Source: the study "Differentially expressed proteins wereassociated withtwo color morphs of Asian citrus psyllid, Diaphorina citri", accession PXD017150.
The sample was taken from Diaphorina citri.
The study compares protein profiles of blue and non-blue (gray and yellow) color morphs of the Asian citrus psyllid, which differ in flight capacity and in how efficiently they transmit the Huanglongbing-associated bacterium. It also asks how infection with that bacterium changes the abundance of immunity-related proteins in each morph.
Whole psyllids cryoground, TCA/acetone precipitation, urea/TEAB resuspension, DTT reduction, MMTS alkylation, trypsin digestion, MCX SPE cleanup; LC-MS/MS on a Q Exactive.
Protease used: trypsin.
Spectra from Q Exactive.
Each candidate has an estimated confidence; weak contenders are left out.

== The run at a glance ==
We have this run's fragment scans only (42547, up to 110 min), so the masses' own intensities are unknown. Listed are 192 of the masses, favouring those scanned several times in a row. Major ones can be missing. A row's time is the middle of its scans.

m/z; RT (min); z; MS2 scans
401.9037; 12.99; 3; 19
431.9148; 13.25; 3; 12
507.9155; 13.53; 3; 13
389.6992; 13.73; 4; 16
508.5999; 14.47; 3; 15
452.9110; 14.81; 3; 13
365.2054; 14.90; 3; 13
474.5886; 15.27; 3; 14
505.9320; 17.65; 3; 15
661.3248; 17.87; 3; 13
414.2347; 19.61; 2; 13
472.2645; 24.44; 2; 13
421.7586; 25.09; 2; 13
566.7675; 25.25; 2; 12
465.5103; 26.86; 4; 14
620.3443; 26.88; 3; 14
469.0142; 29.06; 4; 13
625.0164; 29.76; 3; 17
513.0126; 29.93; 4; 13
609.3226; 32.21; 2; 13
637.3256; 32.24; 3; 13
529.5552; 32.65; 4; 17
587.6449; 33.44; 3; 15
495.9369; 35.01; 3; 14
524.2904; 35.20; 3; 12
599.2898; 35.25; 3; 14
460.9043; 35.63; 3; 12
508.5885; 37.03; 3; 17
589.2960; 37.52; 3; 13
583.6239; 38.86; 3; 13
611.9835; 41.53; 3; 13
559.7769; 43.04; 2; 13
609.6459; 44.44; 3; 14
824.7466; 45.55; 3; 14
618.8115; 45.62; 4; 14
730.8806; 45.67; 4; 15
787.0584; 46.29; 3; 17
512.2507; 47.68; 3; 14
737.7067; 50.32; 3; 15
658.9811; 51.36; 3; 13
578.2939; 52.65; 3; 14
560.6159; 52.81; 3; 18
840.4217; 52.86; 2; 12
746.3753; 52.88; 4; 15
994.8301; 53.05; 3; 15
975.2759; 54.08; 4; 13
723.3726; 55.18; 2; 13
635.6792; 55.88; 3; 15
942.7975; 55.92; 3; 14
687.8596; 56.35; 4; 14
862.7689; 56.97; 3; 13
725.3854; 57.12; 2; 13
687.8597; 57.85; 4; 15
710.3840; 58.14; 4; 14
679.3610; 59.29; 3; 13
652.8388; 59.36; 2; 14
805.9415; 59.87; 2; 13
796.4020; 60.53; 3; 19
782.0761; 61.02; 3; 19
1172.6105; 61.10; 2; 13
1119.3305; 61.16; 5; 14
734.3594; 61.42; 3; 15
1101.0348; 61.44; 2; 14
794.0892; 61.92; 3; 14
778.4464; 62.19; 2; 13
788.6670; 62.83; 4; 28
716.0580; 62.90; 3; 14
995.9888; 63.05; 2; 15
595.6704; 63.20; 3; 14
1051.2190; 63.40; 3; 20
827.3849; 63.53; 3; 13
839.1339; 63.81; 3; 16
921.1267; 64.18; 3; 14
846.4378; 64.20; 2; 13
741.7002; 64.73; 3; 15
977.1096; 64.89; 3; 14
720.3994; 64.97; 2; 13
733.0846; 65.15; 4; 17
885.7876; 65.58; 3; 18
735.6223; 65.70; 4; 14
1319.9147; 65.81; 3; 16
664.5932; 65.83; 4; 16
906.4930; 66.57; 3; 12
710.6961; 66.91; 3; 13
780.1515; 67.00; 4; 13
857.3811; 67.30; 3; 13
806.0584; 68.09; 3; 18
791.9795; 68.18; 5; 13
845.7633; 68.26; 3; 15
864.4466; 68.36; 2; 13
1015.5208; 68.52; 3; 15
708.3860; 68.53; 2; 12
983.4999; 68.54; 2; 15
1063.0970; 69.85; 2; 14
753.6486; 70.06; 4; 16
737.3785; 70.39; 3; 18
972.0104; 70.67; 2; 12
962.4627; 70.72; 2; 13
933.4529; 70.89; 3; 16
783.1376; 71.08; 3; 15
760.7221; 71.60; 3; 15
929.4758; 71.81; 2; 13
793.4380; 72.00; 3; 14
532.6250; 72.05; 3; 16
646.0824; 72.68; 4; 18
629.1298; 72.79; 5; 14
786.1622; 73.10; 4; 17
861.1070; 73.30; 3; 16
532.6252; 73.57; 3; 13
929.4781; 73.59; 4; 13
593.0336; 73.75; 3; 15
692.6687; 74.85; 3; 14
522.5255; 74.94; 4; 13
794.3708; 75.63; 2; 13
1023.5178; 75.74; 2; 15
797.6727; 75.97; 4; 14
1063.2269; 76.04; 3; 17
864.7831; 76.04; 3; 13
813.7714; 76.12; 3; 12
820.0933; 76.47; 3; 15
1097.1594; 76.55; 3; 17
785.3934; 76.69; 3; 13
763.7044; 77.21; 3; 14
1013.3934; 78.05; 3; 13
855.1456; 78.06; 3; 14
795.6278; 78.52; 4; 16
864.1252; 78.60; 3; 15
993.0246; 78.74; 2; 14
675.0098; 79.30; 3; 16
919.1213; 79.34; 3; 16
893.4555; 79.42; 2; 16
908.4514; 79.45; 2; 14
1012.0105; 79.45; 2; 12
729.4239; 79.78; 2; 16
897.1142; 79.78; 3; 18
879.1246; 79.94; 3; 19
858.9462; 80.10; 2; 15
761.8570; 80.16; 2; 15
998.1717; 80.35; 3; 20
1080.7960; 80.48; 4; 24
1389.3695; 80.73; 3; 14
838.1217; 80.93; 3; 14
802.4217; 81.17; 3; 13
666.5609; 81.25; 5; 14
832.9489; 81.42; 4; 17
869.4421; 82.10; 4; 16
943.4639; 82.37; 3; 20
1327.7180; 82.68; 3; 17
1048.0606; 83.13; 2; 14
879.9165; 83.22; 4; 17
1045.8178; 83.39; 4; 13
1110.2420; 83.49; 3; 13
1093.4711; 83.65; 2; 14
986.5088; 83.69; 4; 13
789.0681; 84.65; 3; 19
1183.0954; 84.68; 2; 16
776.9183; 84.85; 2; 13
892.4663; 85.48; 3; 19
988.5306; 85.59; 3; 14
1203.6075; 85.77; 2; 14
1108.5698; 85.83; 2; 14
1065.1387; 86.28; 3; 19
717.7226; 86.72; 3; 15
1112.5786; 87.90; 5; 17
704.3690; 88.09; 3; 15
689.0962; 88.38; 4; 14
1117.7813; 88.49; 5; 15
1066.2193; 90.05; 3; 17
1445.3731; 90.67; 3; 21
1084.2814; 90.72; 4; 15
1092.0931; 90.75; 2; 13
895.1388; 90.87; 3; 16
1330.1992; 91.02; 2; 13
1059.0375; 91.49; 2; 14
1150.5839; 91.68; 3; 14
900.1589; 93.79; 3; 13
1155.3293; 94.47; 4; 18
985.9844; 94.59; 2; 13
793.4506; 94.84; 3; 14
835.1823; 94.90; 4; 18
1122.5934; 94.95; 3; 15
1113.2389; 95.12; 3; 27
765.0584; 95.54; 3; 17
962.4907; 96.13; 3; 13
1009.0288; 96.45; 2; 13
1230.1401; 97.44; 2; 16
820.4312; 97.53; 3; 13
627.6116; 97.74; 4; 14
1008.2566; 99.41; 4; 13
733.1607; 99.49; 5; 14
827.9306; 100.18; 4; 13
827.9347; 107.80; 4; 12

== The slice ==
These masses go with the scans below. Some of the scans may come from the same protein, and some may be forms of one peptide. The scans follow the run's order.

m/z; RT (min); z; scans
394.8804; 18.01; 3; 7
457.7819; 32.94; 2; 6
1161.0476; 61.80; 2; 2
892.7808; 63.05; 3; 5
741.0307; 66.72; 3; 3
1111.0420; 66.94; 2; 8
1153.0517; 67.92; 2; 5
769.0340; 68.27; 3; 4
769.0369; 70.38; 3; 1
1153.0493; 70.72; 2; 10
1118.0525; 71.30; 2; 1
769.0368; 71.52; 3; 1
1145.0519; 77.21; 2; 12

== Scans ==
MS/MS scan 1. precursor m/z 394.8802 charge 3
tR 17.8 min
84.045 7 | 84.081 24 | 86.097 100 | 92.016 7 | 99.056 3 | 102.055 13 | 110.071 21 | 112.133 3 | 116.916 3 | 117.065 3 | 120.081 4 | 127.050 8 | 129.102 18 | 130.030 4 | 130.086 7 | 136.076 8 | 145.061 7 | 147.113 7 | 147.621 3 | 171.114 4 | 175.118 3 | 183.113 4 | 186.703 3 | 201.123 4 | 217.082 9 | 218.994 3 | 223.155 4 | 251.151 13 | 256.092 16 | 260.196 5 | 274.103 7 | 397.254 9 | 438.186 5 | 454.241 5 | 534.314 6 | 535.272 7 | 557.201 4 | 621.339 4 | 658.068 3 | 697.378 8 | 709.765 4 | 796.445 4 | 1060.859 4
Best match: IGSEVYHHLK - 99%
Peak assignments: immonium E-H2O 84.045 | immonium K-NH3 84.081 | immonium L/I 86.097 | immonium E 102.055 | immonium H 110.071 | GS-CO internal 117.065 | GS-H2O internal 127.050 | y1-H2O 129.102 | y1-NH3 130.086 | immonium Y 136.076 | GS internal 145.061 | y1 147.113 | b2 171.114 | SE internal 217.082 | HL-CO internal 223.155 | HL internal 251.151 | GSE-H2O internal 256.092 | y2 260.196 | GSE internal 274.103 | y3 397.254 | YHH internal 438.186 | y7-H2O(2+) 454.241 | y4 534.314 | y9(2+) 535.272 | y5 697.378 | y6 796.445

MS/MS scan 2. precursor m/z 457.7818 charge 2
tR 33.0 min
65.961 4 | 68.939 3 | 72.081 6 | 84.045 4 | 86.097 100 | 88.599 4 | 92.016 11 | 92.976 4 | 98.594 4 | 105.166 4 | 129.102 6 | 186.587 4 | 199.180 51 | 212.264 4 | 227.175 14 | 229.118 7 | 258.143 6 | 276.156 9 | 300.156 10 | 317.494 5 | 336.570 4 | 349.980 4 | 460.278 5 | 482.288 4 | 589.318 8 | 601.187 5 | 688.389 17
Best match: LIVEAIEK - 99%
Peak assignments: immonium V 72.081 | immonium E-H2O 84.045 | immonium L/I 86.097 | y1-H2O 129.102 | a2 199.180 | b2 227.175 | VE internal 229.118 | y2-H2O 258.143 | y2 276.156 | VEA internal 300.156 | y4 460.278 | y5 589.318 | y6 688.389

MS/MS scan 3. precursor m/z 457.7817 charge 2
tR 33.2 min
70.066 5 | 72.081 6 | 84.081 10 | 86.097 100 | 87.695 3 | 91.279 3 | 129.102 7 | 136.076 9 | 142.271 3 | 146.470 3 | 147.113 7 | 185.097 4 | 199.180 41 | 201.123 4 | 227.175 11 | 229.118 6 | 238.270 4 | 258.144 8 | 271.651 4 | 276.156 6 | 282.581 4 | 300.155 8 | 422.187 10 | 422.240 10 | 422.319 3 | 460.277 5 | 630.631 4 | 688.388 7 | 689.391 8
The same precursor as scan 2 and at about the same time. The peaks in common include that scan's b2, y2, y4 and y6.
Best match: LIVEAIEK - 95%
Peak assignments: immonium V 72.081 | immonium K-NH3 84.081 | immonium L/I 86.097 | y1-H2O 129.102 | y1 147.113 | a2 199.180 | VE-CO internal 201.123 | b2 227.175 | VE internal 229.118 | y2-H2O 258.144 | y2 276.156 | VEA internal 300.155 | y4 460.277 | y6 688.388

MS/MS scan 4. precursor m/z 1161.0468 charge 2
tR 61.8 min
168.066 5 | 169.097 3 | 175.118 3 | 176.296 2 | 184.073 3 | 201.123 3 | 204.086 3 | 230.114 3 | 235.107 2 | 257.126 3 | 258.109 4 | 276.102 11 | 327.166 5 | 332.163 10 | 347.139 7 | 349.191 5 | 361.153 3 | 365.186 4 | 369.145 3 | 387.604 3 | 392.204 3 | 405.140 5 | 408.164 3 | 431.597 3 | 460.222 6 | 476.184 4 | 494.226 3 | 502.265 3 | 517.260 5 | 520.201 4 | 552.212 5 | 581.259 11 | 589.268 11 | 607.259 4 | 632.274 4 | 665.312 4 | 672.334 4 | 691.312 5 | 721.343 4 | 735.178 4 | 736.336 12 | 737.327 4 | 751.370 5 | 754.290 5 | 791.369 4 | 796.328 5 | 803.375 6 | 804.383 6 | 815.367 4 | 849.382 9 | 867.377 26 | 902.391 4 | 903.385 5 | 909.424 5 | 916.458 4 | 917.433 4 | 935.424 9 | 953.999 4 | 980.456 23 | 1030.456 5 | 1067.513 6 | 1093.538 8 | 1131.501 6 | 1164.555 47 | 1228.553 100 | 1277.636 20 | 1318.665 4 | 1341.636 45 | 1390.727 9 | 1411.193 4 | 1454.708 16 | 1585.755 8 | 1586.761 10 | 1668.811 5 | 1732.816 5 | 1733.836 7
Best match: LAM[Oxidation]QEFMILPTGASSFSEAM[Oxidation]K - 99%
Peak assignments: TGA internal 230.114 | SF internal 235.107 | QE internal 258.109 | M[Oxidation]Q internal 276.102 | PTGA internal 327.166 | b3 332.163 | AM[Oxidation]Q internal 347.139 | y3 365.186 | b4 460.222 | AM[Oxidation]QE internal 476.184 | y4 494.226 | y5-CH4SO 517.260 | M[Oxidation]QEF internal 552.212 | y5 581.259 | b5 589.268 | b6-CH4SO 672.334 | b6 736.336 | b7-CH4SO 803.375 | b7-CH4SO iso1 804.383 | y7 815.367 | b7 867.377 | y8 902.391 | y9-CH4SO 909.424 | b8-CH4SO 916.458 | b8 980.456 | y10 1030.456 | b9 1093.538 | y11 1131.501 | y12-CH4SO 1164.555 | y12 1228.553 | y13-CH4SO 1277.636 | y13 1341.636 | y14-CH4SO 1390.727 | y14 1454.708 | y15 1585.755 | y15 iso1 1586.761 | y16 1732.816

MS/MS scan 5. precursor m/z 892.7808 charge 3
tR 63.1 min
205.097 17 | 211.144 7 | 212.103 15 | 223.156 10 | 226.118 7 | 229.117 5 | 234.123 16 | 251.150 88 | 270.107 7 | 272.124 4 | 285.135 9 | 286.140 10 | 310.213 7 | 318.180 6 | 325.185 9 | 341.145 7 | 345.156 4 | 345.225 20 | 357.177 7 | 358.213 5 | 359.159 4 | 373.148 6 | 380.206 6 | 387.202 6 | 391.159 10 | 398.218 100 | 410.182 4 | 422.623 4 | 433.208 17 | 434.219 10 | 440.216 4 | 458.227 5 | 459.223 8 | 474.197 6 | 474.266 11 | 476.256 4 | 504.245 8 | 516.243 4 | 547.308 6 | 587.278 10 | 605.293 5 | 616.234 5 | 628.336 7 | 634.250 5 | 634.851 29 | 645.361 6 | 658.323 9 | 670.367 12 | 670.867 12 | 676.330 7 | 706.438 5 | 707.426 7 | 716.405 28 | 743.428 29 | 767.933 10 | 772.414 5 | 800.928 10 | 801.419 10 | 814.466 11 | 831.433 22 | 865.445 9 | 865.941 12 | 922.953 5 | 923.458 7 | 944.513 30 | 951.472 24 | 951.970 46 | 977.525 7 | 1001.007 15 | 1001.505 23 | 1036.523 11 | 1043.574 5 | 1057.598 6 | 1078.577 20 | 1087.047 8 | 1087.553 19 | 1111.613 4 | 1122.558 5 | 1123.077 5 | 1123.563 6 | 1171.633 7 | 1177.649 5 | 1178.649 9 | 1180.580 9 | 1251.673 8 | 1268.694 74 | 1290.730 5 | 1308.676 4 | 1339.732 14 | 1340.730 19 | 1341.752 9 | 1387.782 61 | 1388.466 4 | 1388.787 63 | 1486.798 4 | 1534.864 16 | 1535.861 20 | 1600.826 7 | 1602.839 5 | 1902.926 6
Best match: FGLDATAVGDEGGFAPNILDNKEGLR - 99%
Peak assignments: b2 205.097 | VGD internal 272.124 | GLD internal 286.140 | b3 318.180 | PNI internal 325.185 | y3 345.225 | GLDA internal 357.177 | EGGF internal 391.159 | b4 433.208 | y4 474.266 | b5 504.245 | b6-H2O 587.278 | b6 605.293 | y11(2+) 634.851 | b7-H2O 658.323 | y12(2+) 670.367 | y12(2+) iso1 670.867 | b7 676.330 | y6 716.405 | y14(2+) 772.414 | y15(2+) 800.928 | y7 831.433 | y16(2+) 865.445 | y16(2+) iso1 865.941 | y17(2+) 922.953 | y17(2+) iso1 923.458 | y8 944.513 | y18(2+) 951.472 | y18(2+) iso1 951.970 | y19(2+) 1001.007 | y19(2+) iso1 1001.505 | y20(2+) 1036.523 | y9 1057.598 | y21(2+) 1087.047 | y21(2+) iso1 1087.553 | y22(2+) 1122.558 | y10 1171.633 | y11-NH3 1251.673 | y11 1268.694 | y12 1339.732 | y12 iso1 1340.730 | y13 1486.798
Likely interfering peptide: IHFPLVTYAPVISAEK/2 at m/z 893.00, with b2 251.150 | b3 398.218 | y5 547.308 | b6 707.426 | y7 743.428 | y8 814.466 | y9 977.525 | y10 1078.577 | y11 1177.649 | y12 1290.730 | y13 1387.782

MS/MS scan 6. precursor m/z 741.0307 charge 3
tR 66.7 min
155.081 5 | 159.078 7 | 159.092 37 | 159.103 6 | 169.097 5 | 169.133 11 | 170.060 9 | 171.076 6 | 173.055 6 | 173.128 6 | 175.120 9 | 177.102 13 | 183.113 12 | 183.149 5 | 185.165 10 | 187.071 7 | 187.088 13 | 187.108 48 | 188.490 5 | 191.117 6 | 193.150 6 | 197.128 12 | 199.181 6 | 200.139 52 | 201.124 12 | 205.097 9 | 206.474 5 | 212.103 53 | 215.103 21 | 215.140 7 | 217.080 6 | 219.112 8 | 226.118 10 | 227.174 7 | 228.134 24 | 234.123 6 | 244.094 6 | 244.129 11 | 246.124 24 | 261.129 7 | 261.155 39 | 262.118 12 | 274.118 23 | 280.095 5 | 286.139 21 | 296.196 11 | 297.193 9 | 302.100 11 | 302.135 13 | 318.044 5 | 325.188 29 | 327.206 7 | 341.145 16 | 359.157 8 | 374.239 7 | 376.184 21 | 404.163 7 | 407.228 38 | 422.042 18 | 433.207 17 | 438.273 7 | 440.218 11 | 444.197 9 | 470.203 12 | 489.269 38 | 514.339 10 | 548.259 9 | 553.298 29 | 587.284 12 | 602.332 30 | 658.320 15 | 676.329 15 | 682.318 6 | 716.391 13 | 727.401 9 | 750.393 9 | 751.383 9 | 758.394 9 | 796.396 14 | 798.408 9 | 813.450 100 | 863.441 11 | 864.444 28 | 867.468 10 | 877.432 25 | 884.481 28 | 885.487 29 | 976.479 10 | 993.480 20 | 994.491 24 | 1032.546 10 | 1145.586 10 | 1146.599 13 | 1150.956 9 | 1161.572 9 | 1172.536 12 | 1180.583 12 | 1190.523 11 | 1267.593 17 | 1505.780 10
Relative to scan 5, this peptide measures about 455.25 Da lighter. Shared peaks include scan 5's b2, b4 and b7. Moved by the same mass: that scan's y6 to 261.155 (y2 here), y7 to 376.184 (y3 here), y8 to 489.269 (y4 here), y10 to 716.391 (y6 here), y11 to 813.450 (y7 here).
Best match: FGLDATAVGDEGGFAPNILDNK - 99%
Peak assignments: a2 177.102 | b2-H2O 187.088 | b2 205.097 | AVG internal 228.134 | EGG internal 244.094 | y2-NH3 244.129 | y2 261.155 | GGF internal 262.118 | GLD internal 286.139 | GDE internal 302.100 | PNI internal 325.188 | y3-NH3 359.157 | y3 376.184 | y7(2+) 407.228 | b4 433.207 | PNIL internal 438.273 | y4 489.269 | PNILD internal 553.298 | b6-H2O 587.284 | b7-H2O 658.320 | b7 676.329 | y6 716.391 | y7 813.450 | y8-NH3 867.468 | y8 884.481 | y8 iso1 885.487 | y11 1145.586 | b13-H2O 1172.536 | b13 1190.523
Likely interfering peptide: DVSWEFNPMNLK/2 at m/z 740.35, with b2 215.103 | b3 302.135 | y3 374.239 | y5 602.332 | y7 863.441

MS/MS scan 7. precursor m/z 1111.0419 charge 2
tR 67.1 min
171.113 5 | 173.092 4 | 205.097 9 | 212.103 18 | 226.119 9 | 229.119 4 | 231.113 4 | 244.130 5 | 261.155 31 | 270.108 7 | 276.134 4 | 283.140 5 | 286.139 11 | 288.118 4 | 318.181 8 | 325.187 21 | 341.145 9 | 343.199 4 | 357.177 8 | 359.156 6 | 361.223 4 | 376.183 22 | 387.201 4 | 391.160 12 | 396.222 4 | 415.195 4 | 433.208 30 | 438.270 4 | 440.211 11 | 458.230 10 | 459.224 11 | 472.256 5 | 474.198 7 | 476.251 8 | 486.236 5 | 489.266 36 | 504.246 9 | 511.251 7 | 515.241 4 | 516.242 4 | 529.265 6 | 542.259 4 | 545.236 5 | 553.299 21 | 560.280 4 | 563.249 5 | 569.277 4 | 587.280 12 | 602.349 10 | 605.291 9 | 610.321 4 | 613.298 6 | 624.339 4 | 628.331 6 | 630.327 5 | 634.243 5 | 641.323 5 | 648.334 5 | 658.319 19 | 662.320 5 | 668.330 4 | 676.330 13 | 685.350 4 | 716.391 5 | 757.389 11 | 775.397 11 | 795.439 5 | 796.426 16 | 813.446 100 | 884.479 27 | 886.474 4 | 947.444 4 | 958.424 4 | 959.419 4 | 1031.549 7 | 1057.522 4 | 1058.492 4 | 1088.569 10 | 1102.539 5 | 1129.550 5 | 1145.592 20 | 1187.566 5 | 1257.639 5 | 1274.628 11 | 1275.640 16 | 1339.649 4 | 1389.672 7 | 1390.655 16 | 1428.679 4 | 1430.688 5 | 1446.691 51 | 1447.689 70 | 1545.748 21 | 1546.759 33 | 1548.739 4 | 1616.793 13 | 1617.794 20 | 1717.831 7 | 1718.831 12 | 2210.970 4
Same neutral mass as scan 6, in a different charge state and at about the same time. The peaks in common include scan 6's b7, y2, y3, y4, y6, y7, y8 and y11.
Best match: FGLDATAVGDEGGFAPNILDNK - 99%
Peak assignments: GL internal 171.113 | AT internal 173.092 | b2 205.097 | PN internal 212.103 | LD internal 229.119 | y2-NH3 244.130 | y2 261.155 | DAT-H2O internal 270.108 | GFA internal 276.134 | APN internal 283.140 | GLD internal 286.139 | DAT internal 288.118 | b3 318.181 | PNI internal 325.187 | ATAV internal 343.199 | GLDA internal 357.177 | y3-NH3 359.156 | y3 376.183 | EGGF internal 391.160 | APNI internal 396.222 | b4-H2O 415.195 | b4 433.208 | PNIL internal 438.270 | a5 476.251 | b5-H2O 486.236 | y4 489.266 | b5 504.246 | PNILD internal 553.299 | b6-H2O 587.280 | y5 602.349 | b6 605.291 | a7 648.334 | b7-H2O 658.319 | b7 676.330 | y6 716.391 | b8-H2O 757.389 | b8 775.397 | y7-H2O 795.439 | y7-NH3 796.426 | y7 813.446 | y8 884.479 | b10 947.444 | y9 1031.549 | b11-H2O 1058.492 | y10 1088.569 | parent-NH3(2+) 1102.539 | y11 1145.592 | y12 1274.628 | y12 iso1 1275.640 | y13 1389.672 | y14-H2O 1428.679 | y14 1446.691 | y14 iso1 1447.689 | y15 1545.748 | y15 iso1 1546.759 | y16 1616.793 | y16 iso1 1617.794 | y17 1717.831 | y17 iso1 1718.831

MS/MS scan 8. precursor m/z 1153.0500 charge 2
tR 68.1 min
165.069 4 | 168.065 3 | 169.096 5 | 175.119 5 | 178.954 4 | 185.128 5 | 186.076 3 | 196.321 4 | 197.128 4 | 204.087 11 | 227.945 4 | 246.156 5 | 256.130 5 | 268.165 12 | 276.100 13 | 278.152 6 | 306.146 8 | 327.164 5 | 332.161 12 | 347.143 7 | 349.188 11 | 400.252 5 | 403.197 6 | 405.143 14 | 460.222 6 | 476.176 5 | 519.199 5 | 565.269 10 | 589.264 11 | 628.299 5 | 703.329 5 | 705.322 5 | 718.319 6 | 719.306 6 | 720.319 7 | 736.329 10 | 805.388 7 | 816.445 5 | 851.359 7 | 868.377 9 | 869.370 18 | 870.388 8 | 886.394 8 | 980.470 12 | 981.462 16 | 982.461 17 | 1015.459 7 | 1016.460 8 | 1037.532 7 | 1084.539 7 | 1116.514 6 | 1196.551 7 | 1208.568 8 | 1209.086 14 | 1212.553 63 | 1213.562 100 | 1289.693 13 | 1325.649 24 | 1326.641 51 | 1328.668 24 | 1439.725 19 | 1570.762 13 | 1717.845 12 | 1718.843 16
Compared with scan 4, this peptide measures about 15.99 Da lighter. Recurring here: that scan's b3, b4, b5, b6 and b8. Shifted by that mass: that scan's y3 to 349.188, y5 to 565.269, y8 to 886.394, y12 to 1212.553, y13 to 1325.649.
Best match: LAM[Oxidation]QEFMILPTGASSFSEAMK - 99%
Peak assignments: b2 185.128 | PTG internal 256.130 | b3-CH4SO 268.165 | y2 278.152 | PTGA internal 327.164 | b3 332.161 | y3 349.188 | M[Oxidation]QE internal 405.143 | b4 460.222 | y5 565.269 | b5 589.264 | b6-H2O 718.319 | b6-NH3 719.306 | b6 736.329 | y8-H2O 868.377 | y8-NH3 869.370 | y8 886.394 | b8 980.470 | y12 1212.553 | y13 1325.649

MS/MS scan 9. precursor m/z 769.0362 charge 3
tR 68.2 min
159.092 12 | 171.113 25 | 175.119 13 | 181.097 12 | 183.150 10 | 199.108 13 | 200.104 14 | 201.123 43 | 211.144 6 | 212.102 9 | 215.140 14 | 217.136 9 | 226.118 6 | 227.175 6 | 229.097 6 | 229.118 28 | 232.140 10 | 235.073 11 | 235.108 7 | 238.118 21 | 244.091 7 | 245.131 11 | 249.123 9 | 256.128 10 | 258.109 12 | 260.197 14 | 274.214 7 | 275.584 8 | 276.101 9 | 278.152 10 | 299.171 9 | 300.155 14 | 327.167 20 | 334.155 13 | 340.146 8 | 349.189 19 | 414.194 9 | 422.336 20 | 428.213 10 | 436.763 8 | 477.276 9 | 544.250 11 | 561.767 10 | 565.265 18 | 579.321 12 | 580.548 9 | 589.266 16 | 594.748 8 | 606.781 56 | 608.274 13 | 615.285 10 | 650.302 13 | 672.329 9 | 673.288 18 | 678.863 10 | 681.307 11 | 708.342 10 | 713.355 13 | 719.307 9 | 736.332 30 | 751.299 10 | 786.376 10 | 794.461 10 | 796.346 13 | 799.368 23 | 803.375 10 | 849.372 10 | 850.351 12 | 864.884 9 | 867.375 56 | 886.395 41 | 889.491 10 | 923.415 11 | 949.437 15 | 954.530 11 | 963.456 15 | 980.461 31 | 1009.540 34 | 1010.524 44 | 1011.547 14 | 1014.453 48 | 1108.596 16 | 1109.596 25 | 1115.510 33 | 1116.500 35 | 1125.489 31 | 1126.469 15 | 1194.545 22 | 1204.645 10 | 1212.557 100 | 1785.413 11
The same neutral mass as scan 8, in a different charge state and at about the same time. Recurring here: that scan's b5, b6, b8, y2, y3, y5, y8 and y12.
Best match: LAM[Oxidation]QEFMILPTGASSFSEAMK - 99%
Peak assignments: PTG-H2O internal 238.118 | PTG internal 256.128 | y2 278.152 | PTGA internal 327.167 | y3 349.189 | y5 565.265 | b5 589.266 | y12(2+) 606.781 | a6 708.342 | b6-NH3 719.307 | b6 736.332 | y7 799.368 | b7-CH4SO 803.375 | b7-H2O 849.372 | b7-NH3 850.351 | b7 867.375 | y8 886.395 | b8 980.461 | y10 1014.453 | y11 1115.510 | y12-H2O 1194.545 | y12 1212.557

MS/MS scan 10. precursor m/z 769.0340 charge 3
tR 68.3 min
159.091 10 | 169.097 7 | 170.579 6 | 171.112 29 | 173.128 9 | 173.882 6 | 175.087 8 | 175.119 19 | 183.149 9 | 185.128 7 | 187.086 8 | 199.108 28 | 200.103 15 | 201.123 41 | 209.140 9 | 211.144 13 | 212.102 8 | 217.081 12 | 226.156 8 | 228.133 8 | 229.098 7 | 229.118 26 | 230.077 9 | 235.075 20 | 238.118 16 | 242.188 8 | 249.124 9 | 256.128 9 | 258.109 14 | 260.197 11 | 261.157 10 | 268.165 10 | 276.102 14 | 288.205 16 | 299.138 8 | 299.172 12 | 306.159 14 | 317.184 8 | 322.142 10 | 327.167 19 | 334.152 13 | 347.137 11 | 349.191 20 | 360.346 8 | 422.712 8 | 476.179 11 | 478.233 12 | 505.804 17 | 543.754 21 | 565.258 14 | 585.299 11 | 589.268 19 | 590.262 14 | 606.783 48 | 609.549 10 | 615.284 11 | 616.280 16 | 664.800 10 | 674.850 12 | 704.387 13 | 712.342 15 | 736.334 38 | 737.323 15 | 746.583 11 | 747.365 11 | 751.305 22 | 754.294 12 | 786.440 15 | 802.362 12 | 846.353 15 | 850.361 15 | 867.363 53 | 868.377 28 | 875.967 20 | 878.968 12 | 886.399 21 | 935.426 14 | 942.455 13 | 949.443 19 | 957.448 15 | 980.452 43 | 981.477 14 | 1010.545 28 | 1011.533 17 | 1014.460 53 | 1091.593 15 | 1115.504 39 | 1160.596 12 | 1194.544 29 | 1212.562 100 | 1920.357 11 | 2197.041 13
The same neutral mass as scan 8, in a different charge state and at about the same time. Recurring here: that scan's b2, b5, b6, b8, y3, y5, y8 and y12.
Best match: LAM[Oxidation]QEFMILPTGASSFSEAMK - 99%
Peak assignments: b2 185.128 | PTG-H2O internal 238.118 | PTG internal 256.128 | b3-CH4SO 268.165 | SSF internal 322.142 | PTGA internal 327.167 | AM[Oxidation]Q internal 347.137 | y3 349.191 | AM[Oxidation]QE internal 476.179 | y4 478.233 | y5 565.258 | b5 589.268 | y12(2+) 606.783 | y6 712.342 | b6 736.334 | b7-NH3 850.361 | b7 867.363 | y8-H2O 868.377 | y8 886.399 | y9 957.448 | b8 980.452 | y10 1014.460 | y11 1115.504 | y12-H2O 1194.544 | y12 1212.562

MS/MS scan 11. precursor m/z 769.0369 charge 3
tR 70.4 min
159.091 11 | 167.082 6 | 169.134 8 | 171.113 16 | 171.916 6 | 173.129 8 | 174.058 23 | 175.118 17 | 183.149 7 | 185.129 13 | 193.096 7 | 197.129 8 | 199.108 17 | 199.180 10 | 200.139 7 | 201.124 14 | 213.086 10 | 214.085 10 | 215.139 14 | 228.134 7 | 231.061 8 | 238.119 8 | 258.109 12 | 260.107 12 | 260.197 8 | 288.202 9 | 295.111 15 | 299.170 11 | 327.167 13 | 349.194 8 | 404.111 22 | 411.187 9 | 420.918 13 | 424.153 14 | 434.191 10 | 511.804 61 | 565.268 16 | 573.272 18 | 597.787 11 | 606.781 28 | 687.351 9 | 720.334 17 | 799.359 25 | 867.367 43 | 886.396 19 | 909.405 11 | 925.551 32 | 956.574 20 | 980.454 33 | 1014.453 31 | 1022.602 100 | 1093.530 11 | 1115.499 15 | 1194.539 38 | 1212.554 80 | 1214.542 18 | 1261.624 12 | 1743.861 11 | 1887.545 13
The same precursor as scan 9, but 2 min later. A modification may sit on another residue here, which would move the fragments between the two sites. Recurring here: scan 9's y3, y5, y7, y8, y10, y11, y12 and y12(2+).
Best match: LAMQEFM[Oxidation]ILPTGASSFSEAMK - 98%
Peak assignments: b2 185.129 | PTGA internal 327.167 | y3 349.194 | EFM[Oxidation] internal 424.153 | y5 565.268 | b5 573.272 | y12-H2O(2+) 597.787 | y12(2+) 606.781 | b6 720.334 | y7 799.359 | b7 867.367 | y8 886.396 | b8 980.454 | y10 1014.453 | b9 1093.530 | y11 1115.499 | y12-H2O 1194.539 | y12 1212.554

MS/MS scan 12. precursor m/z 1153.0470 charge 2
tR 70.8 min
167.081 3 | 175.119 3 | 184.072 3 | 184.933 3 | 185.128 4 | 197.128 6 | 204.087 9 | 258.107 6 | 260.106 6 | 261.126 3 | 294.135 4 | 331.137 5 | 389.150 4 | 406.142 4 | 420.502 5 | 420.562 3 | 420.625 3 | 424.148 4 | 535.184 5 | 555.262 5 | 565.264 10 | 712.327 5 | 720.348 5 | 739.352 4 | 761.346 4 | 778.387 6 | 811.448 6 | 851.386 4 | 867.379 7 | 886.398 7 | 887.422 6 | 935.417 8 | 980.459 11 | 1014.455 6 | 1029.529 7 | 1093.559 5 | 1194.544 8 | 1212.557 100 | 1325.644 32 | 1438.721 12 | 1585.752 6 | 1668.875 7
Same neutral mass as scan 10, at another charge, but 3 min later. A modification may sit on another residue here, which would move the fragments between the two sites. Recurring here: that scan's b2, b7, b8, y5, y6, y8, y10 and y12.
Best match: LAMQEFM[Oxidation]ILPTGASSFSEAMK - 90%
Peak assignments: b2 185.128 | QE internal 258.107 | MQ internal 260.106 | y2-NH3 261.126 | MQE internal 389.150 | b5-H2O 555.262 | y5 565.264 | y6 712.327 | b6 720.348 | b7 867.379 | y8 886.398 | b8 980.459 | y10 1014.455 | b9 1093.559 | y12-H2O 1194.544 | y12 1212.557 | y13 1325.644 | y14 1438.721 | y15 1585.752

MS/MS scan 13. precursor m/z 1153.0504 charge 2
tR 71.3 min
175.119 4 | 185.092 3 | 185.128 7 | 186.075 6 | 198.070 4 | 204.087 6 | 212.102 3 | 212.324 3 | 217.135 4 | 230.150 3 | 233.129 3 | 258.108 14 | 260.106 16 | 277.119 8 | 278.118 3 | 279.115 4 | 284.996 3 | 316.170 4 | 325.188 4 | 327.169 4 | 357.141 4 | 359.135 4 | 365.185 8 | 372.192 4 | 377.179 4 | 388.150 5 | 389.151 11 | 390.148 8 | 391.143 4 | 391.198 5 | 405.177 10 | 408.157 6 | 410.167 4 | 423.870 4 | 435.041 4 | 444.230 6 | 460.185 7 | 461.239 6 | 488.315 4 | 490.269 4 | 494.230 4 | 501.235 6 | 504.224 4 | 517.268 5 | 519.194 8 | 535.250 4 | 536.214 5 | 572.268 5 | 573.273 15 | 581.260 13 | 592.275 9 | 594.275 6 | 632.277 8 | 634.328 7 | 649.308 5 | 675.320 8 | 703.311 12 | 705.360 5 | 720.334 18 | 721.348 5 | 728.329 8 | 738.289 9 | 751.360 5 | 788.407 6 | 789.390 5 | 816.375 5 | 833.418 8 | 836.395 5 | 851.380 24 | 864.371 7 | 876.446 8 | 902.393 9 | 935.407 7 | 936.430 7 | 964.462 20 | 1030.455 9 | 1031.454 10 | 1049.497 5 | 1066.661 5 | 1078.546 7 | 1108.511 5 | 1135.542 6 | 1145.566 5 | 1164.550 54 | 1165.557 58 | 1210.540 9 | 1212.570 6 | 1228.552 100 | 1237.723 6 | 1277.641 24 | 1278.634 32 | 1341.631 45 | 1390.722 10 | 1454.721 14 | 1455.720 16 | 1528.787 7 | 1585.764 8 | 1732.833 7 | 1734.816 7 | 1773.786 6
The same neutral mass as scan 11, in a different charge state. A modification may sit on another residue here, which would move the fragments between the two sites. Shared peaks include scan 11's b2, b5 and b6.
Best match: LAMQEFMILPTGASSFSEAM[Oxidation]K - 99%
Peak assignments: b2 185.128 | y2-CH4SO 230.150 | y2-NH3 277.119 | b3 316.170 | PTGA internal 327.169 | y3 365.185 | MQE internal 389.151 | EFM-H2O internal 390.148 | QEF internal 405.177 | EFM internal 408.157 | b4 444.230 | AMQE internal 460.185 | y4 494.230 | PTGASS internal 501.235 | MQEF internal 536.214 | b5 573.273 | y5 581.260 | b6-NH3 703.311 | b6 720.334 | y6 728.329 | y7-CH4SO 751.360 | b7 851.380 | y8 902.393 | b8 964.462 | y10 1030.455 | y10 iso1 1031.454 | y12-CH4SO 1164.550 | y12-CH4SO iso1 1165.557 | y12-H2O 1210.540 | y12 1228.552 | y13-CH4SO 1277.641 | y13-CH4SO iso1 1278.634 | y13 1341.631 | y14-CH4SO 1390.722 | y14 1454.721 | y14 iso1 1455.720 | y15 1585.764 | y16 1732.833

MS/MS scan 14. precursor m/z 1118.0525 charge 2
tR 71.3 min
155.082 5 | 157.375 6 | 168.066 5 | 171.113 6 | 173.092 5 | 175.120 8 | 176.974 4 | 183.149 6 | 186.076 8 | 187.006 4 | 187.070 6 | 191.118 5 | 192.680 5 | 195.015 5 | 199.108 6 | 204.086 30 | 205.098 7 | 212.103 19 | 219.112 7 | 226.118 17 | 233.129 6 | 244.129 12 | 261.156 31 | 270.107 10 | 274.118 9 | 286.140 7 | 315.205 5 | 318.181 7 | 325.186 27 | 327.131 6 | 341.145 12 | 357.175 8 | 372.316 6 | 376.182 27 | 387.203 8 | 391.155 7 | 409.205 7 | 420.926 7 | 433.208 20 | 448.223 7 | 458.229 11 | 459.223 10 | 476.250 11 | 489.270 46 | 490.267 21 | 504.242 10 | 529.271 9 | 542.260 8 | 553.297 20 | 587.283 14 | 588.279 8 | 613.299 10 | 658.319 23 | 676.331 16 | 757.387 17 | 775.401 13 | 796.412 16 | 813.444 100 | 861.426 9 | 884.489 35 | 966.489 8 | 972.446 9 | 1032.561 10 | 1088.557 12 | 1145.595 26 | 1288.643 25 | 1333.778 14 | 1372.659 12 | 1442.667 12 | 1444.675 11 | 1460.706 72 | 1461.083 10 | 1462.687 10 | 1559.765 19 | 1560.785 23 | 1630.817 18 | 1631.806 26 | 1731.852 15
Compared with scan 6, this peptide measures about 14.02 Da heavier. The peaks in common include scan 6's b4, b7, y2, y3, y4, y7, y8 and y11.
Best match: FGLDATAVGDE[Methyl]GGFAPNILDNK - 85% or something else - 15%
Peak assignments: AT-H2O internal 155.082 | GL internal 171.113 | AT internal 173.092 | DA internal 187.070 | FA-CO internal 191.118 | b2 205.098 | PN internal 212.103 | FA internal 219.112 | y2-NH3 244.129 | y2 261.156 | GLD internal 286.140 | b3 318.181 | PNI internal 325.186 | GLDA internal 357.175 | y3 376.182 | b4 433.208 | a5 476.250 | y4 489.270 | b5 504.242 | PNILD internal 553.297 | b6-H2O 587.283 | b7-H2O 658.319 | b7 676.331 | b8-H2O 757.387 | b8 775.401 | y7-NH3 796.412 | y7 813.444 | y8 884.489 | y10 1088.557 | y11 1145.595 | y12 1288.643 | y14-H2O 1442.667 | y14 1460.706 | y15 1559.765 | y16 1630.817 | y17 1731.852

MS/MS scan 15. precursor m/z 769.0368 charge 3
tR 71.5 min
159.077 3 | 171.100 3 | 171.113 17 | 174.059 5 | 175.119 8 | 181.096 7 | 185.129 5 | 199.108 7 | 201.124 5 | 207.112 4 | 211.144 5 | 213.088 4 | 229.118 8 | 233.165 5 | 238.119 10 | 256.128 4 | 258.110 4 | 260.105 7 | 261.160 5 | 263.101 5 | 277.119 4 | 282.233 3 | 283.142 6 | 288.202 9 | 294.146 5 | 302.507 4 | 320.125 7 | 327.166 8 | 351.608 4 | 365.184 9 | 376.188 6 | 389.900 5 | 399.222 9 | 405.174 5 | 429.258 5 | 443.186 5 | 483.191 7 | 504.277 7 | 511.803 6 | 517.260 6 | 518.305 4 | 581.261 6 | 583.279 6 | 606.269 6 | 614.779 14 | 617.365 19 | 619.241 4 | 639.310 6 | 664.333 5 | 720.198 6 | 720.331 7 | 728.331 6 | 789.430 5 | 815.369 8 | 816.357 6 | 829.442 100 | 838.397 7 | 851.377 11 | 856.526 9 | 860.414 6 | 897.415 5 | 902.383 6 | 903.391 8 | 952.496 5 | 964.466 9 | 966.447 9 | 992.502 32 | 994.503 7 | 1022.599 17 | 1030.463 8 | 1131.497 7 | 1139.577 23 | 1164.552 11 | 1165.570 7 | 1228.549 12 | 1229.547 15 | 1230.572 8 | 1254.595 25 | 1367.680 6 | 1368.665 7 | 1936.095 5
The same neutral mass as scan 13, at another charge and at about the same time. Shared peaks include scan 13's b7, b8, y3, y5, y6, y8, y10 and y12.
Best match: LAMQEFMILPTGASSFSEAM[Oxidation]K - 99%
Peak assignments: b2 185.129 | y2-NH3 277.119 | y2 294.146 | y3 365.184 | y8-NH3(2+) 443.186 | y5-CH4SO 517.260 | y5 581.261 | y12-NH3(2+) 606.269 | y12(2+) 614.779 | y6-CH4SO 664.333 | b6 720.331 | y6 728.331 | y7 815.369 | y8-CH4SO 838.397 | b7 851.377 | y8 902.383 | b8 964.466 | y10-CH4SO 966.447 | y10 1030.463 | y11 1131.497 | y12-CH4SO 1164.552 | y12 1228.549 | y12 iso1 1229.547

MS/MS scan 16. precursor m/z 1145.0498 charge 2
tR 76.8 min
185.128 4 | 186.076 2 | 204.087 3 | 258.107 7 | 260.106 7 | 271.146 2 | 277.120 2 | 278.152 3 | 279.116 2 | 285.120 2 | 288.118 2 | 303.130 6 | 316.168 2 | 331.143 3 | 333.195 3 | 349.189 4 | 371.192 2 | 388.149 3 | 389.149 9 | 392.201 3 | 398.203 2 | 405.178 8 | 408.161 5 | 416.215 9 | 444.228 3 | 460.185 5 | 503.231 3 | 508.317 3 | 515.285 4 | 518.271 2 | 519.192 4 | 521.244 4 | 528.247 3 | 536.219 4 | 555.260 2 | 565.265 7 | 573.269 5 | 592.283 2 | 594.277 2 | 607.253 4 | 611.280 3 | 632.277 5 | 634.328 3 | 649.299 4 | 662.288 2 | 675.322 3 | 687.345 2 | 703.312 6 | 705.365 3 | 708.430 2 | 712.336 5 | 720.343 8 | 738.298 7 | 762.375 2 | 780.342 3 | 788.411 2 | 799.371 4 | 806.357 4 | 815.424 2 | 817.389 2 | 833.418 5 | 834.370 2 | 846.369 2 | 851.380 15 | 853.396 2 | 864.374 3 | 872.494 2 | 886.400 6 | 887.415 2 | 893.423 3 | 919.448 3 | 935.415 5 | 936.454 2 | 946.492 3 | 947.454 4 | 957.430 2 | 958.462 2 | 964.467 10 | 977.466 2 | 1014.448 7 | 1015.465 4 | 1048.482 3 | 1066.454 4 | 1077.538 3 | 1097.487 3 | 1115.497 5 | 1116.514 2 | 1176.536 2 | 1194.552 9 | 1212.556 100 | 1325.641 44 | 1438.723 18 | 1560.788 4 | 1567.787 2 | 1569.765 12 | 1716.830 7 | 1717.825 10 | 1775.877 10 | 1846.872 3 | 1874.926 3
Compared with scan 12, the neutral mass is about 15.99 Da lighter. Recurring here: scan 12's b6, y5, y6, y8, y10, y12, y13 and y14. Moved by the same mass: that scan's b7 to 851.380, b8 to 964.467, y15 to 1569.765.
Best match: LAMQEFMILPTGASSFSEAMK - 99%
Peak assignments: b2 185.128 | QE internal 258.107 | MQ internal 260.106 | EF internal 277.120 | y2 278.152 | FM internal 279.116 | SEA internal 288.118 | GASS internal 303.130 | b3 316.168 | AMQ internal 331.143 | y3 349.189 | MQE internal 389.149 | FMI internal 392.201 | QEF internal 405.178 | EFM internal 408.161 | b4 444.228 | AMQE internal 460.185 | EFMI internal 521.244 | MQEF internal 536.219 | b5-H2O 555.260 | y5 565.265 | b5 573.269 | b6-NH3 703.312 | y6 712.336 | b6 720.343 | y7 799.371 | b7 851.380 | y8 886.400 | y9 957.430 | b8 964.467 | y10 1014.448 | b9 1077.538 | y11-H2O 1097.487 | y11 1115.497 | y12-H2O 1194.552 | y12 1212.556 | y13 1325.641 | y14 1438.723 | y15 1569.765 | y16 1716.830 | y16 iso1 1717.825

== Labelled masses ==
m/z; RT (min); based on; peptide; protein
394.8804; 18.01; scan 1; IGSEVYHHLK; Enolase (A0A3Q0JGQ6)
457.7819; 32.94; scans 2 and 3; LIVEAIEK; Enolase (A0A3Q0JGQ6)
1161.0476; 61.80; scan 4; LAM[Oxidation]QEFMILPTGASSFSEAM[Oxidation]K; Enolase (A0A3Q0JGQ6)
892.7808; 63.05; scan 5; FGLDATAVGDEGGFAPNILDNKEGLR; Enolase (A0A3Q0JGQ6)
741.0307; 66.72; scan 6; FGLDATAVGDEGGFAPNILDNK; Enolase (A0A3Q0JGQ6)
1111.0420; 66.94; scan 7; FGLDATAVGDEGGFAPNILDNK; Enolase (A0A3Q0JGQ6)
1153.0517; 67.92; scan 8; LAM[Oxidation]QEFMILPTGASSFSEAMK; Enolase (A0A3Q0JGQ6)
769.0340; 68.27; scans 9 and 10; LAM[Oxidation]QEFMILPTGASSFSEAMK; Enolase (A0A3Q0JGQ6)
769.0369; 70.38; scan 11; LAMQEFM[Oxidation]ILPTGASSFSEAMK; Enolase (A0A3Q0JGQ6)
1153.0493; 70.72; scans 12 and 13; LAMQEFMILPTGASSFSEAM[Oxidation]K; Enolase (A0A3Q0JGQ6)
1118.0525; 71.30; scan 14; FGLDATAVGDE[Methyl]GGFAPNILDNK; Enolase (A0A3Q0JGQ6)
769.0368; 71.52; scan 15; LAMQEFMILPTGASSFSEAM[Oxidation]K; Enolase (A0A3Q0JGQ6)
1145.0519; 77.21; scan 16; LAMQEFMILPTGASSFSEAMK; Enolase (A0A3Q0JGQ6)

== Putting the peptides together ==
- Scans 1, 2, 3, 4, 5, 6, 7, 8, 9, 10, 11, 12, 13, 14, 15 and 16: 5 peptides of Enolase (LOC103518187, A0A3Q0JGQ6). These scans cover residues 178-208 and 215-248 of its 453 residues.